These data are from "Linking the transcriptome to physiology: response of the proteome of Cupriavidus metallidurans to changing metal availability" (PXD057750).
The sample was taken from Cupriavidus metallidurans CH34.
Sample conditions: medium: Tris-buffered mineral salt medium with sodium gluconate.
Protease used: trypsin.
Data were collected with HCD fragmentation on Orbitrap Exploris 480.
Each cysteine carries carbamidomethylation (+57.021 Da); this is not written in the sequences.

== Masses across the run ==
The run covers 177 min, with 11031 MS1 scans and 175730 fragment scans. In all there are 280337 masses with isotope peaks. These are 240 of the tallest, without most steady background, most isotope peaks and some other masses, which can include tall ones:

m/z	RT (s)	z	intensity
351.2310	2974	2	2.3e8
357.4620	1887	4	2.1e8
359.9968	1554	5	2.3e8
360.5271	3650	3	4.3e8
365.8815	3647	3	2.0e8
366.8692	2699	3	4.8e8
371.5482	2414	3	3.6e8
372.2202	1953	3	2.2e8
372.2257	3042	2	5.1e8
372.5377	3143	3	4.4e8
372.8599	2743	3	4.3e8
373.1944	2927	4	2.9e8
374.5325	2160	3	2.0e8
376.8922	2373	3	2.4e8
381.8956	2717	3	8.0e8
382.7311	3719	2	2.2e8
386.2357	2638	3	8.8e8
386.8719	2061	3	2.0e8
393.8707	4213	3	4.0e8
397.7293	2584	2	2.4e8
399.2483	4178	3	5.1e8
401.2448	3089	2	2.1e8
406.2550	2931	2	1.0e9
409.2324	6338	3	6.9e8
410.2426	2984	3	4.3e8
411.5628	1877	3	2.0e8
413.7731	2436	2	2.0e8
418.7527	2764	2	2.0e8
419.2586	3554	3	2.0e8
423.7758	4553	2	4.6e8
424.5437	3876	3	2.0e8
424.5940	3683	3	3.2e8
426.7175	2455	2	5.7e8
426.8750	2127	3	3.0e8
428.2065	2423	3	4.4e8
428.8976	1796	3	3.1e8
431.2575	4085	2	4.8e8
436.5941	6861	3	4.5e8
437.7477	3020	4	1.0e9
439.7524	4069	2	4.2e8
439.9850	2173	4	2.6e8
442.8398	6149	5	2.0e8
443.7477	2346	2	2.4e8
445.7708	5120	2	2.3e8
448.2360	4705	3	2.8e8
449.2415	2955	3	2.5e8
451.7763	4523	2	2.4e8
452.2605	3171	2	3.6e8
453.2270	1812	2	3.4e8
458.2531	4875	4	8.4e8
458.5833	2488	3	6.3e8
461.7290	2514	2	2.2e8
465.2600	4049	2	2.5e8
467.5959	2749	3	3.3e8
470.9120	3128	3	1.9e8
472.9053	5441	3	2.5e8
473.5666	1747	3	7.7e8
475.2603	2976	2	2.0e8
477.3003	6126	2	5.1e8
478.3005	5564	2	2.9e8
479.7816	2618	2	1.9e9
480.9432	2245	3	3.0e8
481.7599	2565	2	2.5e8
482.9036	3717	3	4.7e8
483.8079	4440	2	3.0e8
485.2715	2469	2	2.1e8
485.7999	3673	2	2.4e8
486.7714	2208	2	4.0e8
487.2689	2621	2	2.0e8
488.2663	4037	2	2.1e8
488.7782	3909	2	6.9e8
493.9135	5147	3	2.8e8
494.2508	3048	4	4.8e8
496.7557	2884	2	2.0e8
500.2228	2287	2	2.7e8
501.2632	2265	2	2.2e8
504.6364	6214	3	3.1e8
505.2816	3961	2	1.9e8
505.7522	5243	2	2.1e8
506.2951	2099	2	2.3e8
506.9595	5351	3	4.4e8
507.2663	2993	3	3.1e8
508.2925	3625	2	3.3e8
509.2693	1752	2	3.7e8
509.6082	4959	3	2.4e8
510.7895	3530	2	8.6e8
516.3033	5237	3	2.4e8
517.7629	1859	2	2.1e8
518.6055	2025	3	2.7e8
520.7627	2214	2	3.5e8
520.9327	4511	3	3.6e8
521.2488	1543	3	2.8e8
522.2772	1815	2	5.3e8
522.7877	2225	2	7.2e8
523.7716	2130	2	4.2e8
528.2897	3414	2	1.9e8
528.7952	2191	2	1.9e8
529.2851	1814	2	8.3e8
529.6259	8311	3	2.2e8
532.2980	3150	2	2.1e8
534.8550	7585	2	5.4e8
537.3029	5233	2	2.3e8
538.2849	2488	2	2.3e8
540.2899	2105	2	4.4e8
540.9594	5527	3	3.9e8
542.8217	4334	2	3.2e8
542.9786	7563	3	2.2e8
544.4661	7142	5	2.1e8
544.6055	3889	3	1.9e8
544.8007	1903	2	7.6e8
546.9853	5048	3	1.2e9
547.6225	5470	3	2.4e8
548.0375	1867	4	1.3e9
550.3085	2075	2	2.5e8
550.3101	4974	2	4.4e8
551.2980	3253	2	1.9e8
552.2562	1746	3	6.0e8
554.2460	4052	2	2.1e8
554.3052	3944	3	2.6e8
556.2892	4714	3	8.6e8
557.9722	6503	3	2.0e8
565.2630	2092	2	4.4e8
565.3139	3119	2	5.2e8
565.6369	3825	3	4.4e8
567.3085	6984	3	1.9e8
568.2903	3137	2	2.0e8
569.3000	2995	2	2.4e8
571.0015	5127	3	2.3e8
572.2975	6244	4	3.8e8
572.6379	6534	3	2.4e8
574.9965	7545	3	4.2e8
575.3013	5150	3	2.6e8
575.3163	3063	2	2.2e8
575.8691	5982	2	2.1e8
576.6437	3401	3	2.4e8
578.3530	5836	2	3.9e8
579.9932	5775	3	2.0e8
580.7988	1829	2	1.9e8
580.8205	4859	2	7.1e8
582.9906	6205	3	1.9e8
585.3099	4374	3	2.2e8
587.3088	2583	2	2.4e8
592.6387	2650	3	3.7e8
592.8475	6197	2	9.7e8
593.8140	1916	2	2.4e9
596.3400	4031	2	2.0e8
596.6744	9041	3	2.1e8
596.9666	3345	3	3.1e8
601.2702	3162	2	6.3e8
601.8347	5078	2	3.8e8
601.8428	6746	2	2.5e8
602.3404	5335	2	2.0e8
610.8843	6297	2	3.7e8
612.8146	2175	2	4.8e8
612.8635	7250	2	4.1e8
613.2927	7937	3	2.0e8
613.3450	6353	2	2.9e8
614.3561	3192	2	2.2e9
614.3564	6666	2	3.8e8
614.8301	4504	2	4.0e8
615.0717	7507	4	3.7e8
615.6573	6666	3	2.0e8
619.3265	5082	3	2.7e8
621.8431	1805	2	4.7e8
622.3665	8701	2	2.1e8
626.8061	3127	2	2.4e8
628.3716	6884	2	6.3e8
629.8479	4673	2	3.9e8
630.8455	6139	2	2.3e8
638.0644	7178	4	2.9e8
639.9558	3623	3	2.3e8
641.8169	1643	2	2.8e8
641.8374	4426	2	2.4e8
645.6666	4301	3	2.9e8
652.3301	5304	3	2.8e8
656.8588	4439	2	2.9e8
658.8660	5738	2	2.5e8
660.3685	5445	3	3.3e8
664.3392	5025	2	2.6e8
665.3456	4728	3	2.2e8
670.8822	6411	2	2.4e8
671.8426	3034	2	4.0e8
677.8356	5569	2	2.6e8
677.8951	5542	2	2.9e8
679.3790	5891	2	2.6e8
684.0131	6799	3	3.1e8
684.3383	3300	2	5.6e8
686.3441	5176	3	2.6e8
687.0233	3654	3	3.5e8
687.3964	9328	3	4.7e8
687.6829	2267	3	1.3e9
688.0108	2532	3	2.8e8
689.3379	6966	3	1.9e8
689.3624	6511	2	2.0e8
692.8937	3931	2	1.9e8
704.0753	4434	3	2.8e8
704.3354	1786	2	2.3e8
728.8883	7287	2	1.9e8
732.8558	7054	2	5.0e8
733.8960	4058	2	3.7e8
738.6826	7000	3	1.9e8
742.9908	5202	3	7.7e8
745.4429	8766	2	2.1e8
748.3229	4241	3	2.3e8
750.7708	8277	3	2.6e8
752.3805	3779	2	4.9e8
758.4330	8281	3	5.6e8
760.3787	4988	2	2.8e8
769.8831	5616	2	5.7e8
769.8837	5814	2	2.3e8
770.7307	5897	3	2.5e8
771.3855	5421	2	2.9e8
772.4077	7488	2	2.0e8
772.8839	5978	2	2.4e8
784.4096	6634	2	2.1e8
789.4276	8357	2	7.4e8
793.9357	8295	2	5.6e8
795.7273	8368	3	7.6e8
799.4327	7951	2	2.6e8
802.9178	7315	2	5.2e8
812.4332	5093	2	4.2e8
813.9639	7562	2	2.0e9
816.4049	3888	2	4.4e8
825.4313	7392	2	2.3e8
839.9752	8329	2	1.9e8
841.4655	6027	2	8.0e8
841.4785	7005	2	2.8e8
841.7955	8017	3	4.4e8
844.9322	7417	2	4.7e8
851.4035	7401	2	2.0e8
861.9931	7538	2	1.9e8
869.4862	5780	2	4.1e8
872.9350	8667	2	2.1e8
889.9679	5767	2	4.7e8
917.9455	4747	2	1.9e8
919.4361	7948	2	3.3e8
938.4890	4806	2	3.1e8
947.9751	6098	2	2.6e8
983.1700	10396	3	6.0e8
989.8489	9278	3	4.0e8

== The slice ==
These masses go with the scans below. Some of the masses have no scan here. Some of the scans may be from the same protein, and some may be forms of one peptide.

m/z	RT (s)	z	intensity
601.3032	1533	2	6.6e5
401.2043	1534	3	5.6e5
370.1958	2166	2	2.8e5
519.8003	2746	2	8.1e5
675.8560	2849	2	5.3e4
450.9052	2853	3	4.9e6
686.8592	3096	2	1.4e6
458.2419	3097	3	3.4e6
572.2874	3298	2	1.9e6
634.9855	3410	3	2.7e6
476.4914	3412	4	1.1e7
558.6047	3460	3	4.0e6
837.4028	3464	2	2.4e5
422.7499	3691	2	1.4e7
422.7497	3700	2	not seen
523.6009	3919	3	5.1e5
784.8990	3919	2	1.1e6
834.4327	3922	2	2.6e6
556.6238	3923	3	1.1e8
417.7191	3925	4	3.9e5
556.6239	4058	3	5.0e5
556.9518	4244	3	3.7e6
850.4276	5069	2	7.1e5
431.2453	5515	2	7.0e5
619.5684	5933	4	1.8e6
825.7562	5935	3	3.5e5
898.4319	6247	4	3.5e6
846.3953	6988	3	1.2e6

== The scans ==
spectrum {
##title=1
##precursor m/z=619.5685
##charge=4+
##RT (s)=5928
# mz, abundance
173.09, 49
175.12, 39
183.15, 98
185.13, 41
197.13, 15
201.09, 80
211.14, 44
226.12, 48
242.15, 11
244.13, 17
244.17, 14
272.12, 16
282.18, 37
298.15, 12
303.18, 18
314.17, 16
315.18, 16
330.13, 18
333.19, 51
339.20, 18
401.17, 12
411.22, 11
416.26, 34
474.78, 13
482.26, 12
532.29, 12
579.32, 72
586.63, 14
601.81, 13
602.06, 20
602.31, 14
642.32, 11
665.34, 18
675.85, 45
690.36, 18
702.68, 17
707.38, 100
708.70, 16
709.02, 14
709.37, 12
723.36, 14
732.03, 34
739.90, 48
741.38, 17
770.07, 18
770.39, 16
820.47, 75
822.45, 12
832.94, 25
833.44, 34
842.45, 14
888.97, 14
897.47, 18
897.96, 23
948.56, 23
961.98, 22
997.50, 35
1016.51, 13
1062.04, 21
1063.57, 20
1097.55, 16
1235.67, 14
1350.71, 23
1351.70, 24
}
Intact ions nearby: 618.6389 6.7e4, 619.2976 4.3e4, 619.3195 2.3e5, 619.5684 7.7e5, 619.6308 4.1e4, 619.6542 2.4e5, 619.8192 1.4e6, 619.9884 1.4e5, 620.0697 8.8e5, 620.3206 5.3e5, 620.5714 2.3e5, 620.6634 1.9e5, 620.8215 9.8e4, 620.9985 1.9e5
Identified fragments: 175.12 (y1), 303.18 (y2), 416.26 (y3), 579.32 (y4), 707.38 (y5), 820.47 (y6), 948.56 (y7), 474.78 (y7^2+), 1235.67 (y10), 1350.71 (y11), 675.85 (y11^2+), 739.90 (y12^2+), 832.94 (y13^2+), 897.47 (y14^2+), 961.98 (y15^2+), 997.50 (y16^2+), 665.34 (y16^3+), 1097.55 (y18^2+), 732.03 (y18^3+), 601.81 (y20^4+), 282.18 (b3), 482.26 (b5), 690.36 (y5-NH3), 173.09 (internal AT), 183.15 (internal PL-CO), 185.13 (internal LA), 201.09 (internal AE), 211.14 (internal PL), 242.15 (internal LQ), 244.13 (internal KD), 272.12 (internal AEA), 314.17 (internal LAE), 315.18 (internal WK), 330.13 (internal EAE), 401.17 (internal AEAE), 411.22 (internal PLAE), 602.06 (y20^4+ iso1), 602.31 (y20^4+ iso2), 833.44 (y13^2+ iso1), 897.96 (y14^2+ iso1), 1351.70 (y11 iso1)
Proposed peptides: {"APLAEAEEWKDATDKLQYLQR": "99%"}
Source protein: Ferredoxin (fdxA, Q1LKJ8)

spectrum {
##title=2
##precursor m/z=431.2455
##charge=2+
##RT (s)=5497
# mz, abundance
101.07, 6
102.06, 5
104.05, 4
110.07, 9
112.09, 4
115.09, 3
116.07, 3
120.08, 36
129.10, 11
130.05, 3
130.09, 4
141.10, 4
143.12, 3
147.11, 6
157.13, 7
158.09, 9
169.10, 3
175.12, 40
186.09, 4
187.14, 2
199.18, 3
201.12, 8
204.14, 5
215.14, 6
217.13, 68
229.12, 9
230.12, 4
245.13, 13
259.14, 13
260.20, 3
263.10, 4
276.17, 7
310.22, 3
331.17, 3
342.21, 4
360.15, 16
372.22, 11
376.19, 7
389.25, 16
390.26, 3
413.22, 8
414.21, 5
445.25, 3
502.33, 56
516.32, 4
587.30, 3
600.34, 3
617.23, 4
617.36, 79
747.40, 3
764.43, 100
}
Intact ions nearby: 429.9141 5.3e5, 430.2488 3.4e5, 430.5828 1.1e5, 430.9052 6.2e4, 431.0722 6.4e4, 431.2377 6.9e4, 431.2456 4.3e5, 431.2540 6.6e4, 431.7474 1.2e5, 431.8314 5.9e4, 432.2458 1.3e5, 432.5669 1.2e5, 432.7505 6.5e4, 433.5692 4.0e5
Identified fragments: 175.12 (y1), 276.17 (y2), 389.25 (y3), 617.36 (y5), 245.13 (b2), 158.09 (y1-NH3), 259.14 (y2-NH3), 372.22 (y3-NH3), 600.34 (y5-NH3), 217.13 (a2), 187.14 (internal IT-CO), 201.12 (internal LD-CO), 215.14 (internal IT), 229.12 (internal LD), 112.09 (R-NH3 immonium), 120.08 (F immonium)
Proposed peptides: {"FPLDITR": "40%", "FPDLITR": "10%"}
The peaks leave doubt about the order of one residue pair.
Source protein: Glycerol-3-phosphate transporter subunit ATP-binding component of ABC superfamily (ugpC, Q1LSI0), if the peptide is right

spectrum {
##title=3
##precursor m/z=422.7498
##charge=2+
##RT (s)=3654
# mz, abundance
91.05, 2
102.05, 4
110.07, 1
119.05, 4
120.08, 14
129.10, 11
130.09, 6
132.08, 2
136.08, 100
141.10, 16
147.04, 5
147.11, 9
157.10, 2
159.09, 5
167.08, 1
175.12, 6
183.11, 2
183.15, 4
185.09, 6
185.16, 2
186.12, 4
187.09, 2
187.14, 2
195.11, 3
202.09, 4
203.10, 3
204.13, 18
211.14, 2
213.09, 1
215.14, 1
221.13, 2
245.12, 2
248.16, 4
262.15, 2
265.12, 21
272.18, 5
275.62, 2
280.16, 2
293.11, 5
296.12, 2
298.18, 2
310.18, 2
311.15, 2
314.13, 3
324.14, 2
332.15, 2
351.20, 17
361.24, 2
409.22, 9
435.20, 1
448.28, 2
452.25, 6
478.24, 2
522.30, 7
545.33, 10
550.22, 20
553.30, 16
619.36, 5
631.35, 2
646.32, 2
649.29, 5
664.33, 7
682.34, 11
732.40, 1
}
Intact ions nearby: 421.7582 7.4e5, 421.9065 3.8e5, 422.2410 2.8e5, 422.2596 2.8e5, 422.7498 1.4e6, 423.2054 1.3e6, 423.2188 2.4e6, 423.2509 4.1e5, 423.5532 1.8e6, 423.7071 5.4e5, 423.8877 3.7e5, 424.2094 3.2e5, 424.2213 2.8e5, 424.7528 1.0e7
Identified fragments: 147.11 (y1), 248.16 (y2), 361.24 (y3), 448.28 (y4), 545.33 (y5), 129.10 (y1-H2O), 130.09 (y1-NH3), 272.18 (a2), 159.09 (W immonium)
Proposed peptides: {"IWPSITK": "90%"}
Source protein: Ferredoxin (fdxA, Q1LKJ8)
Probable co-eluting peptide: YRDDVPLFSR, 3+, precursor 423.22. Ions: 175.12 (y1), 262.15 (y2), 409.22 (y3), 435.20 (b3), 522.30 (y4), 550.22 (b4), 619.36 (y5), 649.29 (b5)

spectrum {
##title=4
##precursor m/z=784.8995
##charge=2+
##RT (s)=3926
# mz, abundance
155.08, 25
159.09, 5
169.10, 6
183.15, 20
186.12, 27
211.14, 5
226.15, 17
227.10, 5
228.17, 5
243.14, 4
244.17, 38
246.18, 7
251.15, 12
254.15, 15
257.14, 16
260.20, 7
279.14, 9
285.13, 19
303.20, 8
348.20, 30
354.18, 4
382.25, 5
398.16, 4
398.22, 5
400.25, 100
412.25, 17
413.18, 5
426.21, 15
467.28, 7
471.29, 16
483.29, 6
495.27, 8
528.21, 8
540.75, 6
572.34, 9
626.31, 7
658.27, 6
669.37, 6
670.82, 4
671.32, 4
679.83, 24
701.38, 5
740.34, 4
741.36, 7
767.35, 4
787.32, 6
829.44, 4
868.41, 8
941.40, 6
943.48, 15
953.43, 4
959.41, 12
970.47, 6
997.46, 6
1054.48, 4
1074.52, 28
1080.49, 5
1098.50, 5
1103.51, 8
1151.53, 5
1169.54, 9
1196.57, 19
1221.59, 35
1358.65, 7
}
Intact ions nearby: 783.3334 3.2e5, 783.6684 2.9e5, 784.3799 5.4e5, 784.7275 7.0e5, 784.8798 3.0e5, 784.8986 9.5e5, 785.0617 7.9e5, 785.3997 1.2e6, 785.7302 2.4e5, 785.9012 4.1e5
Identified fragments: 246.18 (y2), 303.20 (y3), 400.25 (y4), 471.29 (y5), 572.34 (y6), 701.38 (y7), 829.44 (y8), 943.48 (y9), 1074.52 (y10), 1221.59 (y11), 1358.65 (y12), 679.83 (y12^2+), 211.14 (b2), 348.20 (b3), 495.27 (b4), 626.31 (b5), 868.41 (b7), 997.46 (b8), 1098.50 (b9), 1169.54 (b10), 228.17 (y2-H2O), 382.25 (y4-H2O), 670.82 (y12-H2O^2+), 671.32 (y12-NH3^2+), 1080.49 (b9-H2O), 540.75 (b9-H2O^2+), 1151.53 (b10-H2O), 183.15 (a2), 467.28 (a4), 155.08 (internal PG), 169.10 (internal AP), 251.15 (internal LH), 254.15 (internal PGV), 257.14 (internal HF-CO), 285.13 (internal HF), 398.22 (internal LHF)
Proposed peptides: {"PLHFMNQETAPGVK": "99%"}
Source protein: Large ribosomal subunit protein bL25 (rplY, Q1LRQ2)

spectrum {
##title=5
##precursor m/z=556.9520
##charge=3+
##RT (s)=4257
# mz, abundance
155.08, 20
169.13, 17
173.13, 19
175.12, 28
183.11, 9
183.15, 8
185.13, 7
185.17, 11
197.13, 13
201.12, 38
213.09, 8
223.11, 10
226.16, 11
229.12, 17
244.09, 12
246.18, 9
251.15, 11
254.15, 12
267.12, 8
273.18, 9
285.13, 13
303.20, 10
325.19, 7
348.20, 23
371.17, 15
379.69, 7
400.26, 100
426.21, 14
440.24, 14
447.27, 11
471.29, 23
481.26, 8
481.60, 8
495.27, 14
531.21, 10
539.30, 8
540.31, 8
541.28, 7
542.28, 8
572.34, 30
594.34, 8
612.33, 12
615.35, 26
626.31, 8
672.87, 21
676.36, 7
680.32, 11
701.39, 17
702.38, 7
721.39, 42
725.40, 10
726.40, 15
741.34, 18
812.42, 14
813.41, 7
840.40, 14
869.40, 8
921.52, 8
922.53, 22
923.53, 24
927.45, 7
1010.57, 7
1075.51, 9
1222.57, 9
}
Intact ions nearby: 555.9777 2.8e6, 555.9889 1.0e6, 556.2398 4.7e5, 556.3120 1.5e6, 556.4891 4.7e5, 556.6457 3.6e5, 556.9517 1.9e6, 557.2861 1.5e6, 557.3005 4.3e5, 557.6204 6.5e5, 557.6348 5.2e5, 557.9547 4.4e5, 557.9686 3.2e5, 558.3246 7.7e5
Relative to scan 4, this peptide measures about 100.05 Da heavier. Recurring here: that scan's y2, y3, y4, y5, y6 and y7.
Identified fragments: 246.18 (y2), 303.20 (y3), 400.26 (y4), 471.29 (y5), 572.34 (y6), 701.39 (y7), 1075.51 (y10), 1222.57 (y11), 680.32 (y12^2+), 197.13 (b2), 447.27 (b4), 594.34 (b5), 840.40 (b7), 812.42 (y8-NH3), 927.45 (y9-NH3), 169.13 (a2), 254.15 (internal PGV), 325.19 (internal APGV), 348.20 (internal PLH), 495.27 (internal PLHF), 531.21 (internal HFMN[Deamidated]), 626.31 (internal PLHFM), 741.34 (internal PLHFMN[Deamidated])
Proposed peptides: {"VPLHFMN[Deamidated]QETAPGVK": "95%"}
Source protein: Large ribosomal subunit protein bL25 (rplY, Q1LRQ2)

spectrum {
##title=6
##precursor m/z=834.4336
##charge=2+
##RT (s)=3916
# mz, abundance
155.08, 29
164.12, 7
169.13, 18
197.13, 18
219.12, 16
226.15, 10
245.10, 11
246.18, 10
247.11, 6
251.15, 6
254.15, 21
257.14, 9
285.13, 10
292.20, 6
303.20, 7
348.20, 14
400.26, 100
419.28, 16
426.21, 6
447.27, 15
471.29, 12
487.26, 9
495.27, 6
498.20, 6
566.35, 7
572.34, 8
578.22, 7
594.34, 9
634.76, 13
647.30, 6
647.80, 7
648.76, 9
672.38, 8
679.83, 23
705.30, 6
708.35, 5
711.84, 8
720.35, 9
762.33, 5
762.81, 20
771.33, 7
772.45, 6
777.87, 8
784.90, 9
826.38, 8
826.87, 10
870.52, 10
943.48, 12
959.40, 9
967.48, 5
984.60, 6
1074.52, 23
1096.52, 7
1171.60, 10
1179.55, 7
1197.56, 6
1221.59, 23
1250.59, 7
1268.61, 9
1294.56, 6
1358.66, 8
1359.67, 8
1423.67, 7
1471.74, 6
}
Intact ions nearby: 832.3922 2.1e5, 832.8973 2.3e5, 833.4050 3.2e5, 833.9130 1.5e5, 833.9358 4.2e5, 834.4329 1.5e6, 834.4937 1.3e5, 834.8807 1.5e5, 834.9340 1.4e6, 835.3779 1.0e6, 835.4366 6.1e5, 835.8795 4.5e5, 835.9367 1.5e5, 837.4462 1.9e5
Compared with scan 5, this peptide measures about 0.98 Da lighter. Recurring here: that scan's b2, b4, b5, y2, y3, y4, y5 and y6. Moved by the same mass, divided by the ion's charge: that scan's y10 to 1074.52, y11 to 1221.59, y12^2+ to 679.83.
Identified fragments: 246.18 (y2), 303.20 (y3), 400.26 (y4), 471.29 (y5), 572.34 (y6), 943.48 (y9), 1074.52 (y10), 1221.59 (y11), 1358.66 (y12), 679.83 (y12^2+), 1471.74 (y13), 784.90 (y14^2+), 197.13 (b2), 447.27 (b4), 594.34 (b5), 967.48 (b8), 1096.52 (b9), 1268.61 (b11), 711.84 (b13^2+), 292.20 (b3-H2O), 1179.55 (b10-H2O), 1250.59 (b11-H2O), 169.13 (a2), 419.28 (a4), 566.35 (a5), 155.08 (internal PG), 251.15 (internal LH), 254.15 (internal PGV), 257.14 (internal HF-CO), 285.13 (internal HF), 348.20 (internal PLH), 495.27 (internal PLHF), 1359.67 (y12 iso1)
Proposed peptides: {"VPLHFMNQETAPGVK": "99%"}
Source protein: Large ribosomal subunit protein bL25 (rplY, Q1LRQ2)

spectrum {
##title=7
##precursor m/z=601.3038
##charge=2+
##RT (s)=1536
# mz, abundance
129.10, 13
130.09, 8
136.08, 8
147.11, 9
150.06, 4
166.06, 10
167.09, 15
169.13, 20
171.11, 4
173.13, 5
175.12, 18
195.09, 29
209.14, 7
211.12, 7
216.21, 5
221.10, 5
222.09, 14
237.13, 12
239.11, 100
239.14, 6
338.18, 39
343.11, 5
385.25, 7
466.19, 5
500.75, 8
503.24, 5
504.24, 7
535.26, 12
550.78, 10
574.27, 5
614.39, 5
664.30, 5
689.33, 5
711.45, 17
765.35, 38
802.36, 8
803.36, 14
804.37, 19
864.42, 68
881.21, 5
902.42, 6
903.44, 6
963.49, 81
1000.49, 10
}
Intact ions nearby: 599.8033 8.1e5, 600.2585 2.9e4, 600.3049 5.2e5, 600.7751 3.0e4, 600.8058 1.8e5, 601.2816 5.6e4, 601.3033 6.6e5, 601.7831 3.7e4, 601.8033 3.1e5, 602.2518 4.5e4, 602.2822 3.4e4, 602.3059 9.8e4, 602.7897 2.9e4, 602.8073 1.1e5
Identified fragments: 175.12 (y1), 535.26 (y4), 664.30 (y5), 765.35 (y6), 864.42 (y7), 963.49 (y8), 550.78 (y9^2+), 239.11 (b2), 338.18 (b3), 221.10 (b2-H2O), 211.12 (a2), 209.14 (internal HV-CO), 237.13 (internal HV)
Proposed peptides: {"THVVTESCIR": "99%"}
Source protein: Ferredoxin (fdxA, Q1LKJ8)

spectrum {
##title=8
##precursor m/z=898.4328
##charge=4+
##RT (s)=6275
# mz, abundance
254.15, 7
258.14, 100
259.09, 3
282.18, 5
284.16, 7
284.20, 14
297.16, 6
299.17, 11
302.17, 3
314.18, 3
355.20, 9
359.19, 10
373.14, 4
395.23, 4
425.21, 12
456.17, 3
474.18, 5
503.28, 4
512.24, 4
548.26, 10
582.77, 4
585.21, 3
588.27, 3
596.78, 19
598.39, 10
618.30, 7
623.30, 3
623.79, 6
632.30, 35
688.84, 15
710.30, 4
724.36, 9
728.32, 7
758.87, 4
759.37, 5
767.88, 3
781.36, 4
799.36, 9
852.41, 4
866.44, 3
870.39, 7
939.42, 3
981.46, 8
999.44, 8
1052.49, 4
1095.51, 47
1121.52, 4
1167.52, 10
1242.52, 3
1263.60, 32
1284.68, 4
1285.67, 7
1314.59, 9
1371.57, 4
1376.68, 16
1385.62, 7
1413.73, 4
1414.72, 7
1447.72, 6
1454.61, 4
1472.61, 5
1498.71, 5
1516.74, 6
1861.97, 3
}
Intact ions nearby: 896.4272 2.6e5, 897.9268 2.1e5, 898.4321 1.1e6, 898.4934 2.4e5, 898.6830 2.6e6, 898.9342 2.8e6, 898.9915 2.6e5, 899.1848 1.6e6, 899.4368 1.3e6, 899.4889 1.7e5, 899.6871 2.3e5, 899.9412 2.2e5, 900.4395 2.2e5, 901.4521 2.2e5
Identified fragments: 359.19 (y4), 258.14 (b3), 981.46 (b10), 1095.51 (b11), 548.26 (b11^2+), 596.78 (b12^2+), 1263.60 (b13), 632.30 (b13^2+), 1376.68 (b14), 688.84 (b14^2+), 1447.72 (b15), 724.36 (b15^2+), 767.88 (b16^2+), 1861.97 (b19), 588.27 (b12-NH3^2+), 623.30 (b13-H2O^2+), 623.79 (b13-NH3^2+), 1516.74 (b16-H2O), 758.87 (b16-H2O^2+), 259.09 (internal EE), 282.18 (internal PAI), 284.16 (internal SIT-H2O), 297.16 (internal PAGA), 302.17 (internal SIT), 373.14 (internal EGGE), 425.21 (internal PAGAQ), 456.17 (internal DENP), 759.37 (b16-H2O^2+ iso1)
Proposed peptides: {"GVTAITHGDENPAIASITLPAGAQSSEAAEGGEETPAA": "90%"}
Source protein: Large ribosomal subunit protein bL25 (rplY, Q1LRQ2)

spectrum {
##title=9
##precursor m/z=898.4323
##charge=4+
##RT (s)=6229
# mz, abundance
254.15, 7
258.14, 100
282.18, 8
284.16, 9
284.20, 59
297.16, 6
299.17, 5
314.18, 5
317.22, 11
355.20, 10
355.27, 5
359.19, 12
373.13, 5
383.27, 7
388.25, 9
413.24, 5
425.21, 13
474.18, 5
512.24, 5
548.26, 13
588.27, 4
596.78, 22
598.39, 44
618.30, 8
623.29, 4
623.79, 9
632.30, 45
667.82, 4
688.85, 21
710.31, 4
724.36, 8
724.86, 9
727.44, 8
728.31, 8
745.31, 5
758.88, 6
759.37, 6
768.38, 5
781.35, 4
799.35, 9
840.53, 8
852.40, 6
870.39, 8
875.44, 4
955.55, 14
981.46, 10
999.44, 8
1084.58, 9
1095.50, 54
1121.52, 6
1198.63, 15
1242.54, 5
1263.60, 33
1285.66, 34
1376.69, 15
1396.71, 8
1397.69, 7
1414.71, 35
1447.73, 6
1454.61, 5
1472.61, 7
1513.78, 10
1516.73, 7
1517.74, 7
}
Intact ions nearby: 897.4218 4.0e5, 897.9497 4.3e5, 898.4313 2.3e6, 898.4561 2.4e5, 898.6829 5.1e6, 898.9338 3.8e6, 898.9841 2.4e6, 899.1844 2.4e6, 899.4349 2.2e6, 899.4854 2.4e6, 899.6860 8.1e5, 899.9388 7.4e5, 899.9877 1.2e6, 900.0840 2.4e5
Same precursor as scan 8. Recurring here: that scan's b12^2+, b13, b13^2+, b14, b14^2+, b15, b15^2+ and y4.
Identified fragments: 359.19 (y4), 258.14 (b3), 981.46 (b10), 1095.50 (b11), 548.26 (b11^2+), 596.78 (b12^2+), 1263.60 (b13), 632.30 (b13^2+), 1376.69 (b14), 688.85 (b14^2+), 1447.73 (b15), 724.36 (b15^2+), 588.27 (b12-NH3^2+), 623.29 (b13-H2O^2+), 623.79 (b13-NH3^2+), 1516.73 (b16-H2O), 1517.74 (b16-NH3), 758.88 (b16-H2O^2+), 759.37 (b16-NH3^2+), 282.18 (internal PAI), 297.16 (internal PAGA), 373.13 (internal EGGE), 425.21 (internal PAGAQ), 512.24 (internal PAGAQS), 724.86 (b15^2+ iso1)
Proposed peptides: {"GVTAITHGDENPAIASITLPAGAQSSEAAEGGEETPAA": "60%"}
Source protein: Large ribosomal subunit protein bL25 (rplY, Q1LRQ2), if the peptide is right

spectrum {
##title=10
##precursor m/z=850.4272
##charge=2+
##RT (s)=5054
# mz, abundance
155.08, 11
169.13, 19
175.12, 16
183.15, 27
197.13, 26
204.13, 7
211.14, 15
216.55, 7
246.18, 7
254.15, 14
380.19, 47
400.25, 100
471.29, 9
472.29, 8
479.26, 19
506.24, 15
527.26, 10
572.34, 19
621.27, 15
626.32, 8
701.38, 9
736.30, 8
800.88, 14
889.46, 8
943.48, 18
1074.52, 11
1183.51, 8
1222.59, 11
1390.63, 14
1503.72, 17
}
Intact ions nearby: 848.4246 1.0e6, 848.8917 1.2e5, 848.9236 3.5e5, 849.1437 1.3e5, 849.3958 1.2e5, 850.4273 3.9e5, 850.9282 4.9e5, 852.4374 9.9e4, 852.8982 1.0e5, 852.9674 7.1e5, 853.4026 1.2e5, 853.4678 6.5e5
Identified fragments: no assignments
Proposed peptides: unknown

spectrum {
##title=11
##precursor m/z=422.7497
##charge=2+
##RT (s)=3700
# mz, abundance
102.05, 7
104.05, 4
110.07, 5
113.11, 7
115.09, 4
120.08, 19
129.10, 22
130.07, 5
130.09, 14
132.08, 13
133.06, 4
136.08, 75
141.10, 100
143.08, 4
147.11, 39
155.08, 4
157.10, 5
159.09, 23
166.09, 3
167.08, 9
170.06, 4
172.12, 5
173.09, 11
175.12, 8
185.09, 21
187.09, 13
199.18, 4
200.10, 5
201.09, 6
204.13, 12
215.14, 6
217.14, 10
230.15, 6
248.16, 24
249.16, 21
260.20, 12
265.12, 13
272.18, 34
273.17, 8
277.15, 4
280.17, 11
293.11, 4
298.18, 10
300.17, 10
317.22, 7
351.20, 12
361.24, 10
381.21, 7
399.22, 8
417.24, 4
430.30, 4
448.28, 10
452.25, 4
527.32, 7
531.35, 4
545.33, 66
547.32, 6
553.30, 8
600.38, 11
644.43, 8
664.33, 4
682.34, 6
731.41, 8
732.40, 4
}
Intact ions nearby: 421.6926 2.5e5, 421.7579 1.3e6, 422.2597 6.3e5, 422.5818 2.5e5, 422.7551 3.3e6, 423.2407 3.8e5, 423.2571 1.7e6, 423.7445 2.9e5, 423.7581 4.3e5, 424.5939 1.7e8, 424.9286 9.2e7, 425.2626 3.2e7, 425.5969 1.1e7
The same precursor as scan 3. Recurring here: scan 3's y1, y2, y3, y4 and y5.
Identified fragments: 147.11 (y1), 248.16 (y2), 361.24 (y3), 448.28 (y4), 545.33 (y5), 731.41 (y6), 300.17 (b2), 129.10 (y1-H2O), 130.09 (y1-NH3), 230.15 (y2-H2O), 527.32 (y5-H2O), 272.18 (a2), 280.17 (internal PSI-H2O), 298.18 (internal PSI), 399.22 (internal PSIT), 159.09 (W immonium)
Proposed peptides: {"IWPSITK": "99%"}
Source protein: Ferredoxin (fdxA, Q1LKJ8)

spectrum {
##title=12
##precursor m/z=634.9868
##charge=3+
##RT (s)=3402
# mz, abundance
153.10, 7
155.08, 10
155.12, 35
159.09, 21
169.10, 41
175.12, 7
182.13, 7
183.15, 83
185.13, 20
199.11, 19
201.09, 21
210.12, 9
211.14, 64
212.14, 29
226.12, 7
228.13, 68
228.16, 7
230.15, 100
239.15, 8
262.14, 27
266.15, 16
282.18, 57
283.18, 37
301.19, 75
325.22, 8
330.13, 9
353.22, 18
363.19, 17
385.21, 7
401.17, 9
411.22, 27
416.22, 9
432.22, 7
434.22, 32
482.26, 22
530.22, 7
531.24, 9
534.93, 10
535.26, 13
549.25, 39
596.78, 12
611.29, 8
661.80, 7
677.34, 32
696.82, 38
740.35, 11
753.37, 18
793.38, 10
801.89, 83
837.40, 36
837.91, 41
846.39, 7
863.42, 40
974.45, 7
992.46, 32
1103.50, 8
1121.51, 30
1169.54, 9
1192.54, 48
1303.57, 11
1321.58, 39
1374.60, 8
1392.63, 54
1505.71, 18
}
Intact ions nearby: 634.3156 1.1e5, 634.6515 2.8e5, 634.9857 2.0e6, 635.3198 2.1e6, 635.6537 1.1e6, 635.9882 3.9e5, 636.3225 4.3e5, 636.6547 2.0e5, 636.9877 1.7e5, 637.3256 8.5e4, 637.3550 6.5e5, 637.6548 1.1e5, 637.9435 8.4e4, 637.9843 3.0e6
Identified fragments: 262.14 (y2), 363.19 (y3), 434.22 (y4), 549.25 (y5), 677.34 (y6), 863.42 (y7), 432.22 (y7^2+), 992.46 (y8), 1121.51 (y9), 1192.54 (y10), 596.78 (y10^2+), 1321.58 (y11), 1392.63 (y12), 696.82 (y12^2+), 1505.71 (y13), 753.37 (y13^2+), 801.89 (y14^2+), 534.93 (y14^3+), 837.40 (y15^2+), 230.15 (b2), 301.19 (b3), 416.22 (y4-H2O), 531.24 (y5-H2O), 974.45 (y8-H2O), 1103.50 (y9-H2O), 1303.57 (y11-H2O), 1374.60 (y12-H2O), 212.14 (b2-H2O), 283.18 (b3-H2O), 169.10 (internal AP), 183.15 (internal PL-CO), 185.13 (internal LA), 201.09 (internal AE), 211.14 (internal PL), 282.18 (internal APL), 330.13 (internal EAE), 353.22 (internal APLA), 385.21 (internal LAEA), 401.17 (internal AEAE), 411.22 (internal PLAE), 482.26 (internal PLAEA), 159.09 (W immonium), 535.26 (y14^3+ iso1), 837.91 (y15^2+ iso1)
Proposed peptides: {"TKAPLAEAEEWKDATDK": "99%"}
Source protein: Ferredoxin (fdxA, Q1LKJ8)

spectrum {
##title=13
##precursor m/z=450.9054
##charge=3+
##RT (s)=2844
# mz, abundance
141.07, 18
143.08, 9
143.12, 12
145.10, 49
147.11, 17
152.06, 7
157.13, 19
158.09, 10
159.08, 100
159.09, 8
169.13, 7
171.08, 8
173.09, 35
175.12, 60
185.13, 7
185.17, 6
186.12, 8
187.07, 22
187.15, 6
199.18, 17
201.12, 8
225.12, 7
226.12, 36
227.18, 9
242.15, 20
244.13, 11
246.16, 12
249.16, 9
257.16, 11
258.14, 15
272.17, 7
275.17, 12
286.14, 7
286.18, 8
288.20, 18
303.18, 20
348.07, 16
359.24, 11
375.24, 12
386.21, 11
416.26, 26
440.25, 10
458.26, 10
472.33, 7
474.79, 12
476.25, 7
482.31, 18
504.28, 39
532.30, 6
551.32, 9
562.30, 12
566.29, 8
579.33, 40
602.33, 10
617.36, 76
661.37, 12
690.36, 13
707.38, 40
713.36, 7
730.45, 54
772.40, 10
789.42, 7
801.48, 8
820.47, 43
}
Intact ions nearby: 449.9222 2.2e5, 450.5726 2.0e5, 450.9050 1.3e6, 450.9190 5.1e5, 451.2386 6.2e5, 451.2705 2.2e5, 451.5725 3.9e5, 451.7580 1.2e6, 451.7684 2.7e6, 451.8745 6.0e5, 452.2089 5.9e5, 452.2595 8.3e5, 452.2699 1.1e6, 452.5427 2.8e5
Relative to scan 1, this peptide measures about 1124.55 Da lighter. Recurring here: that scan's y1, y2, y3, y4, y5, y6 and y7^2+.
Identified fragments: 175.12 (y1), 303.18 (y2), 416.26 (y3), 579.33 (y4), 707.38 (y5), 820.47 (y6), 474.79 (y7^2+), 532.30 (y8^2+), 187.07 (b2), 158.09 (y1-NH3), 562.30 (y4-NH3), 690.36 (y5-NH3), 159.08 (a2), 458.26 (internal TDKL)
Proposed peptides: {"DATDKLQYLQR": "99%"}
Source protein: Ferredoxin (fdxA, Q1LKJ8)
Probable co-eluting peptide: TAILETVR, 2+, precursor 451.77. Ions: 173.09 (b2), 286.18 (b3), 504.28 (y4), 617.36 (y5), 730.45 (y6), 801.48 (y7)

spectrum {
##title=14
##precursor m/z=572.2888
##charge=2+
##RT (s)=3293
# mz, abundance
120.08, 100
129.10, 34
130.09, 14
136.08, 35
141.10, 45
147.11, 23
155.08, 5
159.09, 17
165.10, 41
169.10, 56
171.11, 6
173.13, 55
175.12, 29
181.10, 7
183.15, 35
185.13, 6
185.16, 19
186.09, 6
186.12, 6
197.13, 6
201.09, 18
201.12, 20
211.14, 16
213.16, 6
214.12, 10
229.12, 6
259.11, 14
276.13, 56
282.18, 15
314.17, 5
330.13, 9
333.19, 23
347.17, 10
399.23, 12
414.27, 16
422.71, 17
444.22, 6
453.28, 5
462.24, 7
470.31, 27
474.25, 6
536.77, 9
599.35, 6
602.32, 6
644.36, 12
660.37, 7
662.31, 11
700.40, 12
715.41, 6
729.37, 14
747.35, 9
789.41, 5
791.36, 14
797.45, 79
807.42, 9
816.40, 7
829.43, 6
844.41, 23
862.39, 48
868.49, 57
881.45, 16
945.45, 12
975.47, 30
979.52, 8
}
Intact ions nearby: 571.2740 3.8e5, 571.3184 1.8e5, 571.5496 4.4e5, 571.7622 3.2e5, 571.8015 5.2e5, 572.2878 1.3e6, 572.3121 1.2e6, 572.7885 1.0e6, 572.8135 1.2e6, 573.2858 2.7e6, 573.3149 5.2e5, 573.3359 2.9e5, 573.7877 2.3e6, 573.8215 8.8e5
Identified fragments: 147.11 (y1), 333.19 (y2), 462.24 (y3), 662.31 (y5), 791.36 (y6), 862.39 (y7), 975.47 (y8), 536.77 (y9^2+), 169.10 (b2), 282.18 (b3), 129.10 (y1-H2O), 130.09 (y1-NH3), 444.22 (y3-H2O), 141.10 (a2), 314.17 (internal LAE), 330.13 (internal EAE), 159.09 (W immonium)
Proposed peptides: {"APLAEAEEWK": "99%"}
Source protein: Ferredoxin (fdxA, Q1LKJ8)

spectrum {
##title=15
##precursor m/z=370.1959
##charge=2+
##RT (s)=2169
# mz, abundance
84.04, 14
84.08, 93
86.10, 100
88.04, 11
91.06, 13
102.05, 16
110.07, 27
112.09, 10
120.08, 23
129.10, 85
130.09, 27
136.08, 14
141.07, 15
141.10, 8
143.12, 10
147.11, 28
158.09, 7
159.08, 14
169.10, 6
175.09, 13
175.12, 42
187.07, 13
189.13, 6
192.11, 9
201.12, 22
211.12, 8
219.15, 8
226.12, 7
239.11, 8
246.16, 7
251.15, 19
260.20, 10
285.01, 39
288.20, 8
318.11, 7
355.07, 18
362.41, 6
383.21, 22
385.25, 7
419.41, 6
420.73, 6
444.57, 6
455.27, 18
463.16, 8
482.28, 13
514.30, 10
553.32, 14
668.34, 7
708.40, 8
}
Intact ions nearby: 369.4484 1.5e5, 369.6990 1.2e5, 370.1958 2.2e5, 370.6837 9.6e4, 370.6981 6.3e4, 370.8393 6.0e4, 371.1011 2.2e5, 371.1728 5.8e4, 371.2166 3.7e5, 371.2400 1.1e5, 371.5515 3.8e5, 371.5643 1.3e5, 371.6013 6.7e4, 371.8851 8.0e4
Identified fragments: 175.12 (y1), 246.16 (y2), 383.21 (y3), 482.28 (y4), 553.32 (y5), 668.34 (y6), 187.07 (b2), 158.09 (y1-NH3), 159.08 (a2), 88.04 (D immonium), 110.07 (H immonium), 112.09 (R-NH3 immonium)
Proposed peptides: {"ADAVHAR": "99%"}
Source protein: Phosphomannose isomerase (pmi, Q1LFN4)

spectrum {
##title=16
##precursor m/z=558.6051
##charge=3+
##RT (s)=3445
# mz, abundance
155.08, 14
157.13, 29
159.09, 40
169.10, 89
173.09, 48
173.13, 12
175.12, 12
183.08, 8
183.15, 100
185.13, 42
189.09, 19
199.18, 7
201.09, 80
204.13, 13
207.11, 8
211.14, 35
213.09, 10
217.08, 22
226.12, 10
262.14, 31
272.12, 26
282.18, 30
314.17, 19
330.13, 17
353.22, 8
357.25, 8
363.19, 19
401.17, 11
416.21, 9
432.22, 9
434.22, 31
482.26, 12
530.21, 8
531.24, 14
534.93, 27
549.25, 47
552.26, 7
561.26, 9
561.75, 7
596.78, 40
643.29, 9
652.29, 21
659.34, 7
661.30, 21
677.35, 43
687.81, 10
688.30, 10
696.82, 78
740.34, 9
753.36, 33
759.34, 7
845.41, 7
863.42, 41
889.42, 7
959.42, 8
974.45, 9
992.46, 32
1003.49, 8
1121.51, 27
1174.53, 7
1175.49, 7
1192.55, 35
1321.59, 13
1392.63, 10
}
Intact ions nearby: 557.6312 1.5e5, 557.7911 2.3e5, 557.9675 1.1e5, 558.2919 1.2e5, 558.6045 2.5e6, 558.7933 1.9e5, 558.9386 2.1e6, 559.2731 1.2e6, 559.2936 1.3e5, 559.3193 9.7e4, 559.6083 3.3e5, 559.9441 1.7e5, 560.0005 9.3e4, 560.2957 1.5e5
Compared with scan 12, this peptide measures about 229.15 Da lighter. The peaks in common include that scan's y9, y10, y10^2+, y11, y12, y12^2+, y13^2+ and y14^3+.
Identified fragments: 262.14 (y2), 363.19 (y3), 434.22 (y4), 549.25 (y5), 677.35 (y6), 863.42 (y7), 432.22 (y7^2+), 992.46 (y8), 1121.51 (y9), 561.26 (y9^2+), 1192.55 (y10), 596.78 (y10^2+), 1321.59 (y11), 661.30 (y11^2+), 1392.63 (y12), 696.82 (y12^2+), 753.36 (y13^2+), 534.93 (y14^3+), 169.10 (b2), 282.18 (b3), 353.22 (b4), 482.26 (b5), 173.09 (y3-H2O^2+), 416.21 (y4-H2O), 531.24 (y5-H2O), 659.34 (y6-H2O), 845.41 (y7-H2O), 974.45 (y8-H2O), 552.26 (y9-H2O^2+), 1174.53 (y10-H2O), 652.29 (y11-H2O^2+), 687.81 (y12-H2O^2+), 688.30 (y12-NH3^2+), 157.13 (internal LA-CO), 183.08 (internal AE-H2O), 183.15 (internal PL-CO), 185.13 (internal LA), 189.09 (internal TD-CO), 201.09 (internal AE), 211.14 (internal PL), 217.08 (internal TD), 272.12 (internal AEA), 314.17 (internal LAE), 330.13 (internal EAE), 401.17 (internal AEAE), 159.09 (W immonium)
Proposed peptides: {"APLAEAEEWKDATDK": "99%"}
Source protein: Ferredoxin (fdxA, Q1LKJ8)

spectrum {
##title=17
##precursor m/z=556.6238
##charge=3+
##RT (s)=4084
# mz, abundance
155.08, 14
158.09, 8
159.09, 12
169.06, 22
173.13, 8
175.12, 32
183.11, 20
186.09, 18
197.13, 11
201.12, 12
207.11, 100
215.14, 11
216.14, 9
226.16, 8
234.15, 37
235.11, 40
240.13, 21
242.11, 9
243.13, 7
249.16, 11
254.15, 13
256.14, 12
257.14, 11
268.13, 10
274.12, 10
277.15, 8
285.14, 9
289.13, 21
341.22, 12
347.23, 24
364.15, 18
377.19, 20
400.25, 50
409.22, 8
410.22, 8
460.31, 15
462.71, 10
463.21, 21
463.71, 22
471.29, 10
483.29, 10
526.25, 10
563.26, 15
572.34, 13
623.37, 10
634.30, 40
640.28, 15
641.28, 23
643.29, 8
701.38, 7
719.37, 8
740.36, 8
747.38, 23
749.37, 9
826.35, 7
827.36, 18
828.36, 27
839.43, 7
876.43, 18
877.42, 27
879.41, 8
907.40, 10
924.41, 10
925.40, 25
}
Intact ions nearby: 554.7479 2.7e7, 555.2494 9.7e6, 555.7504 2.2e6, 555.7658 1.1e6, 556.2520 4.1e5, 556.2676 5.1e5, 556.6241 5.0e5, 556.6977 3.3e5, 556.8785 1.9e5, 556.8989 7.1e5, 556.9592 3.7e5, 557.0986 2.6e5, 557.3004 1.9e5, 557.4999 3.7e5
The same neutral mass as scan 6, at another charge, but 3 min later. Recurring here: that scan's b2, y4, y5 and y6.
Identified fragments: 400.25 (y4), 471.29 (y5), 572.34 (y6), 701.38 (y7), 197.13 (b2), 839.43 (b7)
Proposed peptides: {"VPLHFMNQETAPGVK": "90%"}
Source protein: Large ribosomal subunit protein bL25 (rplY, Q1LRQ2)
Probable co-eluting peptide: SFEIAADAMR, 2+, precursor 555.77. Ions: 175.12 (y1), 235.11 (b2), 364.15 (b3), 377.19 (y3), 563.26 (y5), 634.30 (y6), 747.38 (y7), 876.43 (y8)

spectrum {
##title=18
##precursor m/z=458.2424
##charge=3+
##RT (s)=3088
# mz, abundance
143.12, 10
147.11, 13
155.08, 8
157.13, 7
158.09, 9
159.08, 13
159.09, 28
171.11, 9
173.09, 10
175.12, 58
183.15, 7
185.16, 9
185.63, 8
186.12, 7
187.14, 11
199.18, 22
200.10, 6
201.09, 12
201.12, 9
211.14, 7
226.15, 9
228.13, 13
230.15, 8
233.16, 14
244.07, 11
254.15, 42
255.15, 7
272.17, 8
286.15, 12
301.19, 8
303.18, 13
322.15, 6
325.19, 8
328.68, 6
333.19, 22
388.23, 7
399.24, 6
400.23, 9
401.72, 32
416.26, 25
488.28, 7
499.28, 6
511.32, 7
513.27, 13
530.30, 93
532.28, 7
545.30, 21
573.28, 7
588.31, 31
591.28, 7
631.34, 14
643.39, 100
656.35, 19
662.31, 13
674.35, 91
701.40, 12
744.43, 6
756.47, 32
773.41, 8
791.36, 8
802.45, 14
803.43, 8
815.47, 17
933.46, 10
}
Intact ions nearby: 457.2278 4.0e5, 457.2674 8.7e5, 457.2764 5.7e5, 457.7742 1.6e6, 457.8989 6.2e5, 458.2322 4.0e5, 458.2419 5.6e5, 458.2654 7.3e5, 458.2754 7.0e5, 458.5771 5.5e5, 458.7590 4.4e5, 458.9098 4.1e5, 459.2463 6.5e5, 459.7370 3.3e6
Compared with scan 14, the neutral mass is about 229.14 Da heavier. Recurring here: scan 14's y1, y2, y5 and y6. Shifted by that mass: that scan's b3 to 511.32 (b5 here).
Identified fragments: 147.11 (y1), 333.19 (y2), 591.28 (y4), 662.31 (y5), 791.36 (y6), 230.15 (b2), 301.19 (b3), 511.32 (b5), 159.09 (W immonium)
Proposed peptides: {"TKAPLAEAEEWK": "90%"}
Source protein: Ferredoxin (fdxA, Q1LKJ8)

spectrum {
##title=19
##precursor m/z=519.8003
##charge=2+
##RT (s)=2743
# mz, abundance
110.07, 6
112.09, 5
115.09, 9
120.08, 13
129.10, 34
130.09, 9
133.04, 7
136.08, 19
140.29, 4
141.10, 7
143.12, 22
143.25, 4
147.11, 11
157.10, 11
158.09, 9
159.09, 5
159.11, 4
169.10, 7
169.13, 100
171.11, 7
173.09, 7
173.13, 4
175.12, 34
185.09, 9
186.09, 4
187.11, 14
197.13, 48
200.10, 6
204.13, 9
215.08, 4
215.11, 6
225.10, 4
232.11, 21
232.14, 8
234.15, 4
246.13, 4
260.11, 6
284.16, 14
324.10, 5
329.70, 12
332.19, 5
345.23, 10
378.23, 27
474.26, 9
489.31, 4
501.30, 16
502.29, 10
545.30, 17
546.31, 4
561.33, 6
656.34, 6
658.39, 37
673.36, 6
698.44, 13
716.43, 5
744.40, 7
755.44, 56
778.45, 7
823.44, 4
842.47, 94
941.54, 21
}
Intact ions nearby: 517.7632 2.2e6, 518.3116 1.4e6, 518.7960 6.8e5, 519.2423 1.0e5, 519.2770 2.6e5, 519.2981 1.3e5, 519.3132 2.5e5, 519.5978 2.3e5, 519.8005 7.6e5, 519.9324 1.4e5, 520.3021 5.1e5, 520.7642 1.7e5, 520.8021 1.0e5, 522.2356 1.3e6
Identified fragments: 175.12 (y1), 561.33 (y5), 658.39 (y6), 329.70 (y6^2+), 755.44 (y7), 378.23 (y7^2+), 842.47 (y8), 941.54 (y9), 197.13 (b2), 284.16 (b3), 158.09 (y1-NH3), 169.13 (a2), 157.10 (internal SP-CO), 159.11 (internal VS-CO), 169.10 (internal VS-H2O), 173.09 (internal TA), 185.09 (internal SP), 187.11 (internal VS), 112.09 (R-NH3 immonium)
Proposed peptides: {"PVSPPTLTAR": "99%"}
Source protein: Phosphomannose isomerase (pmi, Q1LFN4)

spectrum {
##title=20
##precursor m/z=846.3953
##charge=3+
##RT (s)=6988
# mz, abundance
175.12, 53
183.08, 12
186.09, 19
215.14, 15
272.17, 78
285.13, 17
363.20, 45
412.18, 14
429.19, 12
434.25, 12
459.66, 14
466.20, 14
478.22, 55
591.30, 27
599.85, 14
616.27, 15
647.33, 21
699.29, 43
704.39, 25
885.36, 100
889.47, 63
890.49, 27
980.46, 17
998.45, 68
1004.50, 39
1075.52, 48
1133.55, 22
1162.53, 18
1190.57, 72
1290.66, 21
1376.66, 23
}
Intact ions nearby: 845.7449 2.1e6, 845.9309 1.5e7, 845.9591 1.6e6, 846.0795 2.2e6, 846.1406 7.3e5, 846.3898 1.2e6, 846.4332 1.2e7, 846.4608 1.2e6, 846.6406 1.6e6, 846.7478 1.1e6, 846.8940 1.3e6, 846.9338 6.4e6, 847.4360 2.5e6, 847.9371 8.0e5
Identified fragments: 175.12 (y1), 363.20 (y3), 478.22 (y4), 591.30 (y5), 704.39 (y6), 889.47 (y8), 1004.50 (y9), 1075.52 (y10), 1190.57 (y11), 1376.66 (y13), 285.13 (b2), 699.29 (b8), 885.36 (b9), 998.45 (b10), 186.09 (internal GQ)
Proposed peptides: {"HFGDGAGGWIYSVDADGQLLDSTR": "99%"}
Source protein: Phosphomannose isomerase (pmi, Q1LFN4)

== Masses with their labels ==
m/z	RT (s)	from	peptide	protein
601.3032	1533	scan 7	THVVTESCIR	fdxA
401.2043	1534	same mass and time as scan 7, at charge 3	THVVTESCIR	fdxA
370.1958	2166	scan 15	ADAVHAR	pmi
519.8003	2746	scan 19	PVSPPTLTAR	pmi
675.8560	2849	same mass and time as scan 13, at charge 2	DATDKLQYLQR	fdxA
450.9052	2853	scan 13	DATDKLQYLQR	fdxA
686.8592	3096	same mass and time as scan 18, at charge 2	TKAPLAEAEEWK	fdxA
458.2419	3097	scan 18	TKAPLAEAEEWK	fdxA
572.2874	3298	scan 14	APLAEAEEWK	fdxA
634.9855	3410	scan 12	TKAPLAEAEEWKDATDK	fdxA
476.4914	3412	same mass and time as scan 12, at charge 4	TKAPLAEAEEWKDATDK	fdxA
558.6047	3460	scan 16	APLAEAEEWKDATDK	fdxA
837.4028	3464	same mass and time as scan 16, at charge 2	APLAEAEEWKDATDK	fdxA
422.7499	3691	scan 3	IWPSITK	fdxA
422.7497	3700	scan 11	IWPSITK	fdxA
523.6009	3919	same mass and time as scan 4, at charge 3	PLHFMNQETAPGVK	rplY
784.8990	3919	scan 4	PLHFMNQETAPGVK	rplY
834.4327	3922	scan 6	VPLHFMNQETAPGVK	rplY
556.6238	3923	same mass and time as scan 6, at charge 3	VPLHFMNQETAPGVK	rplY
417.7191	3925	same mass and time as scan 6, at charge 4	VPLHFMNQETAPGVK	rplY
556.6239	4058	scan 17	VPLHFMNQETAPGVK	rplY
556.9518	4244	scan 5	VPLHFMN[Deamidated]QETAPGVK	rplY
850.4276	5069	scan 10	no label	-
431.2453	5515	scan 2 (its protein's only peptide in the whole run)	FPLDITR (only a guess)	ugpC, if the peptide is right (rests on one peptide)
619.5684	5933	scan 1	APLAEAEEWKDATDKLQYLQR	fdxA
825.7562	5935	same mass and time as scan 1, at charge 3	APLAEAEEWKDATDKLQYLQR	fdxA
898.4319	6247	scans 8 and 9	GVTAITHGDENPAIASITLPAGAQSSEAAEGGEETPAA	rplY
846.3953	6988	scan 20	HFGDGAGGWIYSVDADGQLLDSTR	pmi

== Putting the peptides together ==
- Scans 1, 3, 7, 11, 12, 13, 14, 16 and 18: 8 peptides of Ferredoxin (fdxA, Q1LKJ8). These scans cover residues 2-11 and 78-107 of its 107 residues.
- Scans 4, 5, 6, 8 and 17: 3 peptides of Large ribosomal subunit protein bL25 (rplY, Q1LRQ2). These scans cover residues 103-117 and 166-203 of its 203 residues. Scan 9 may belong here too.
- Scans 15, 19 and 20: 3 peptides of Phosphomannose isomerase (pmi, Q1LFN4). These scans cover residues 38-47, 123-146 and 239-245 of its 408 residues.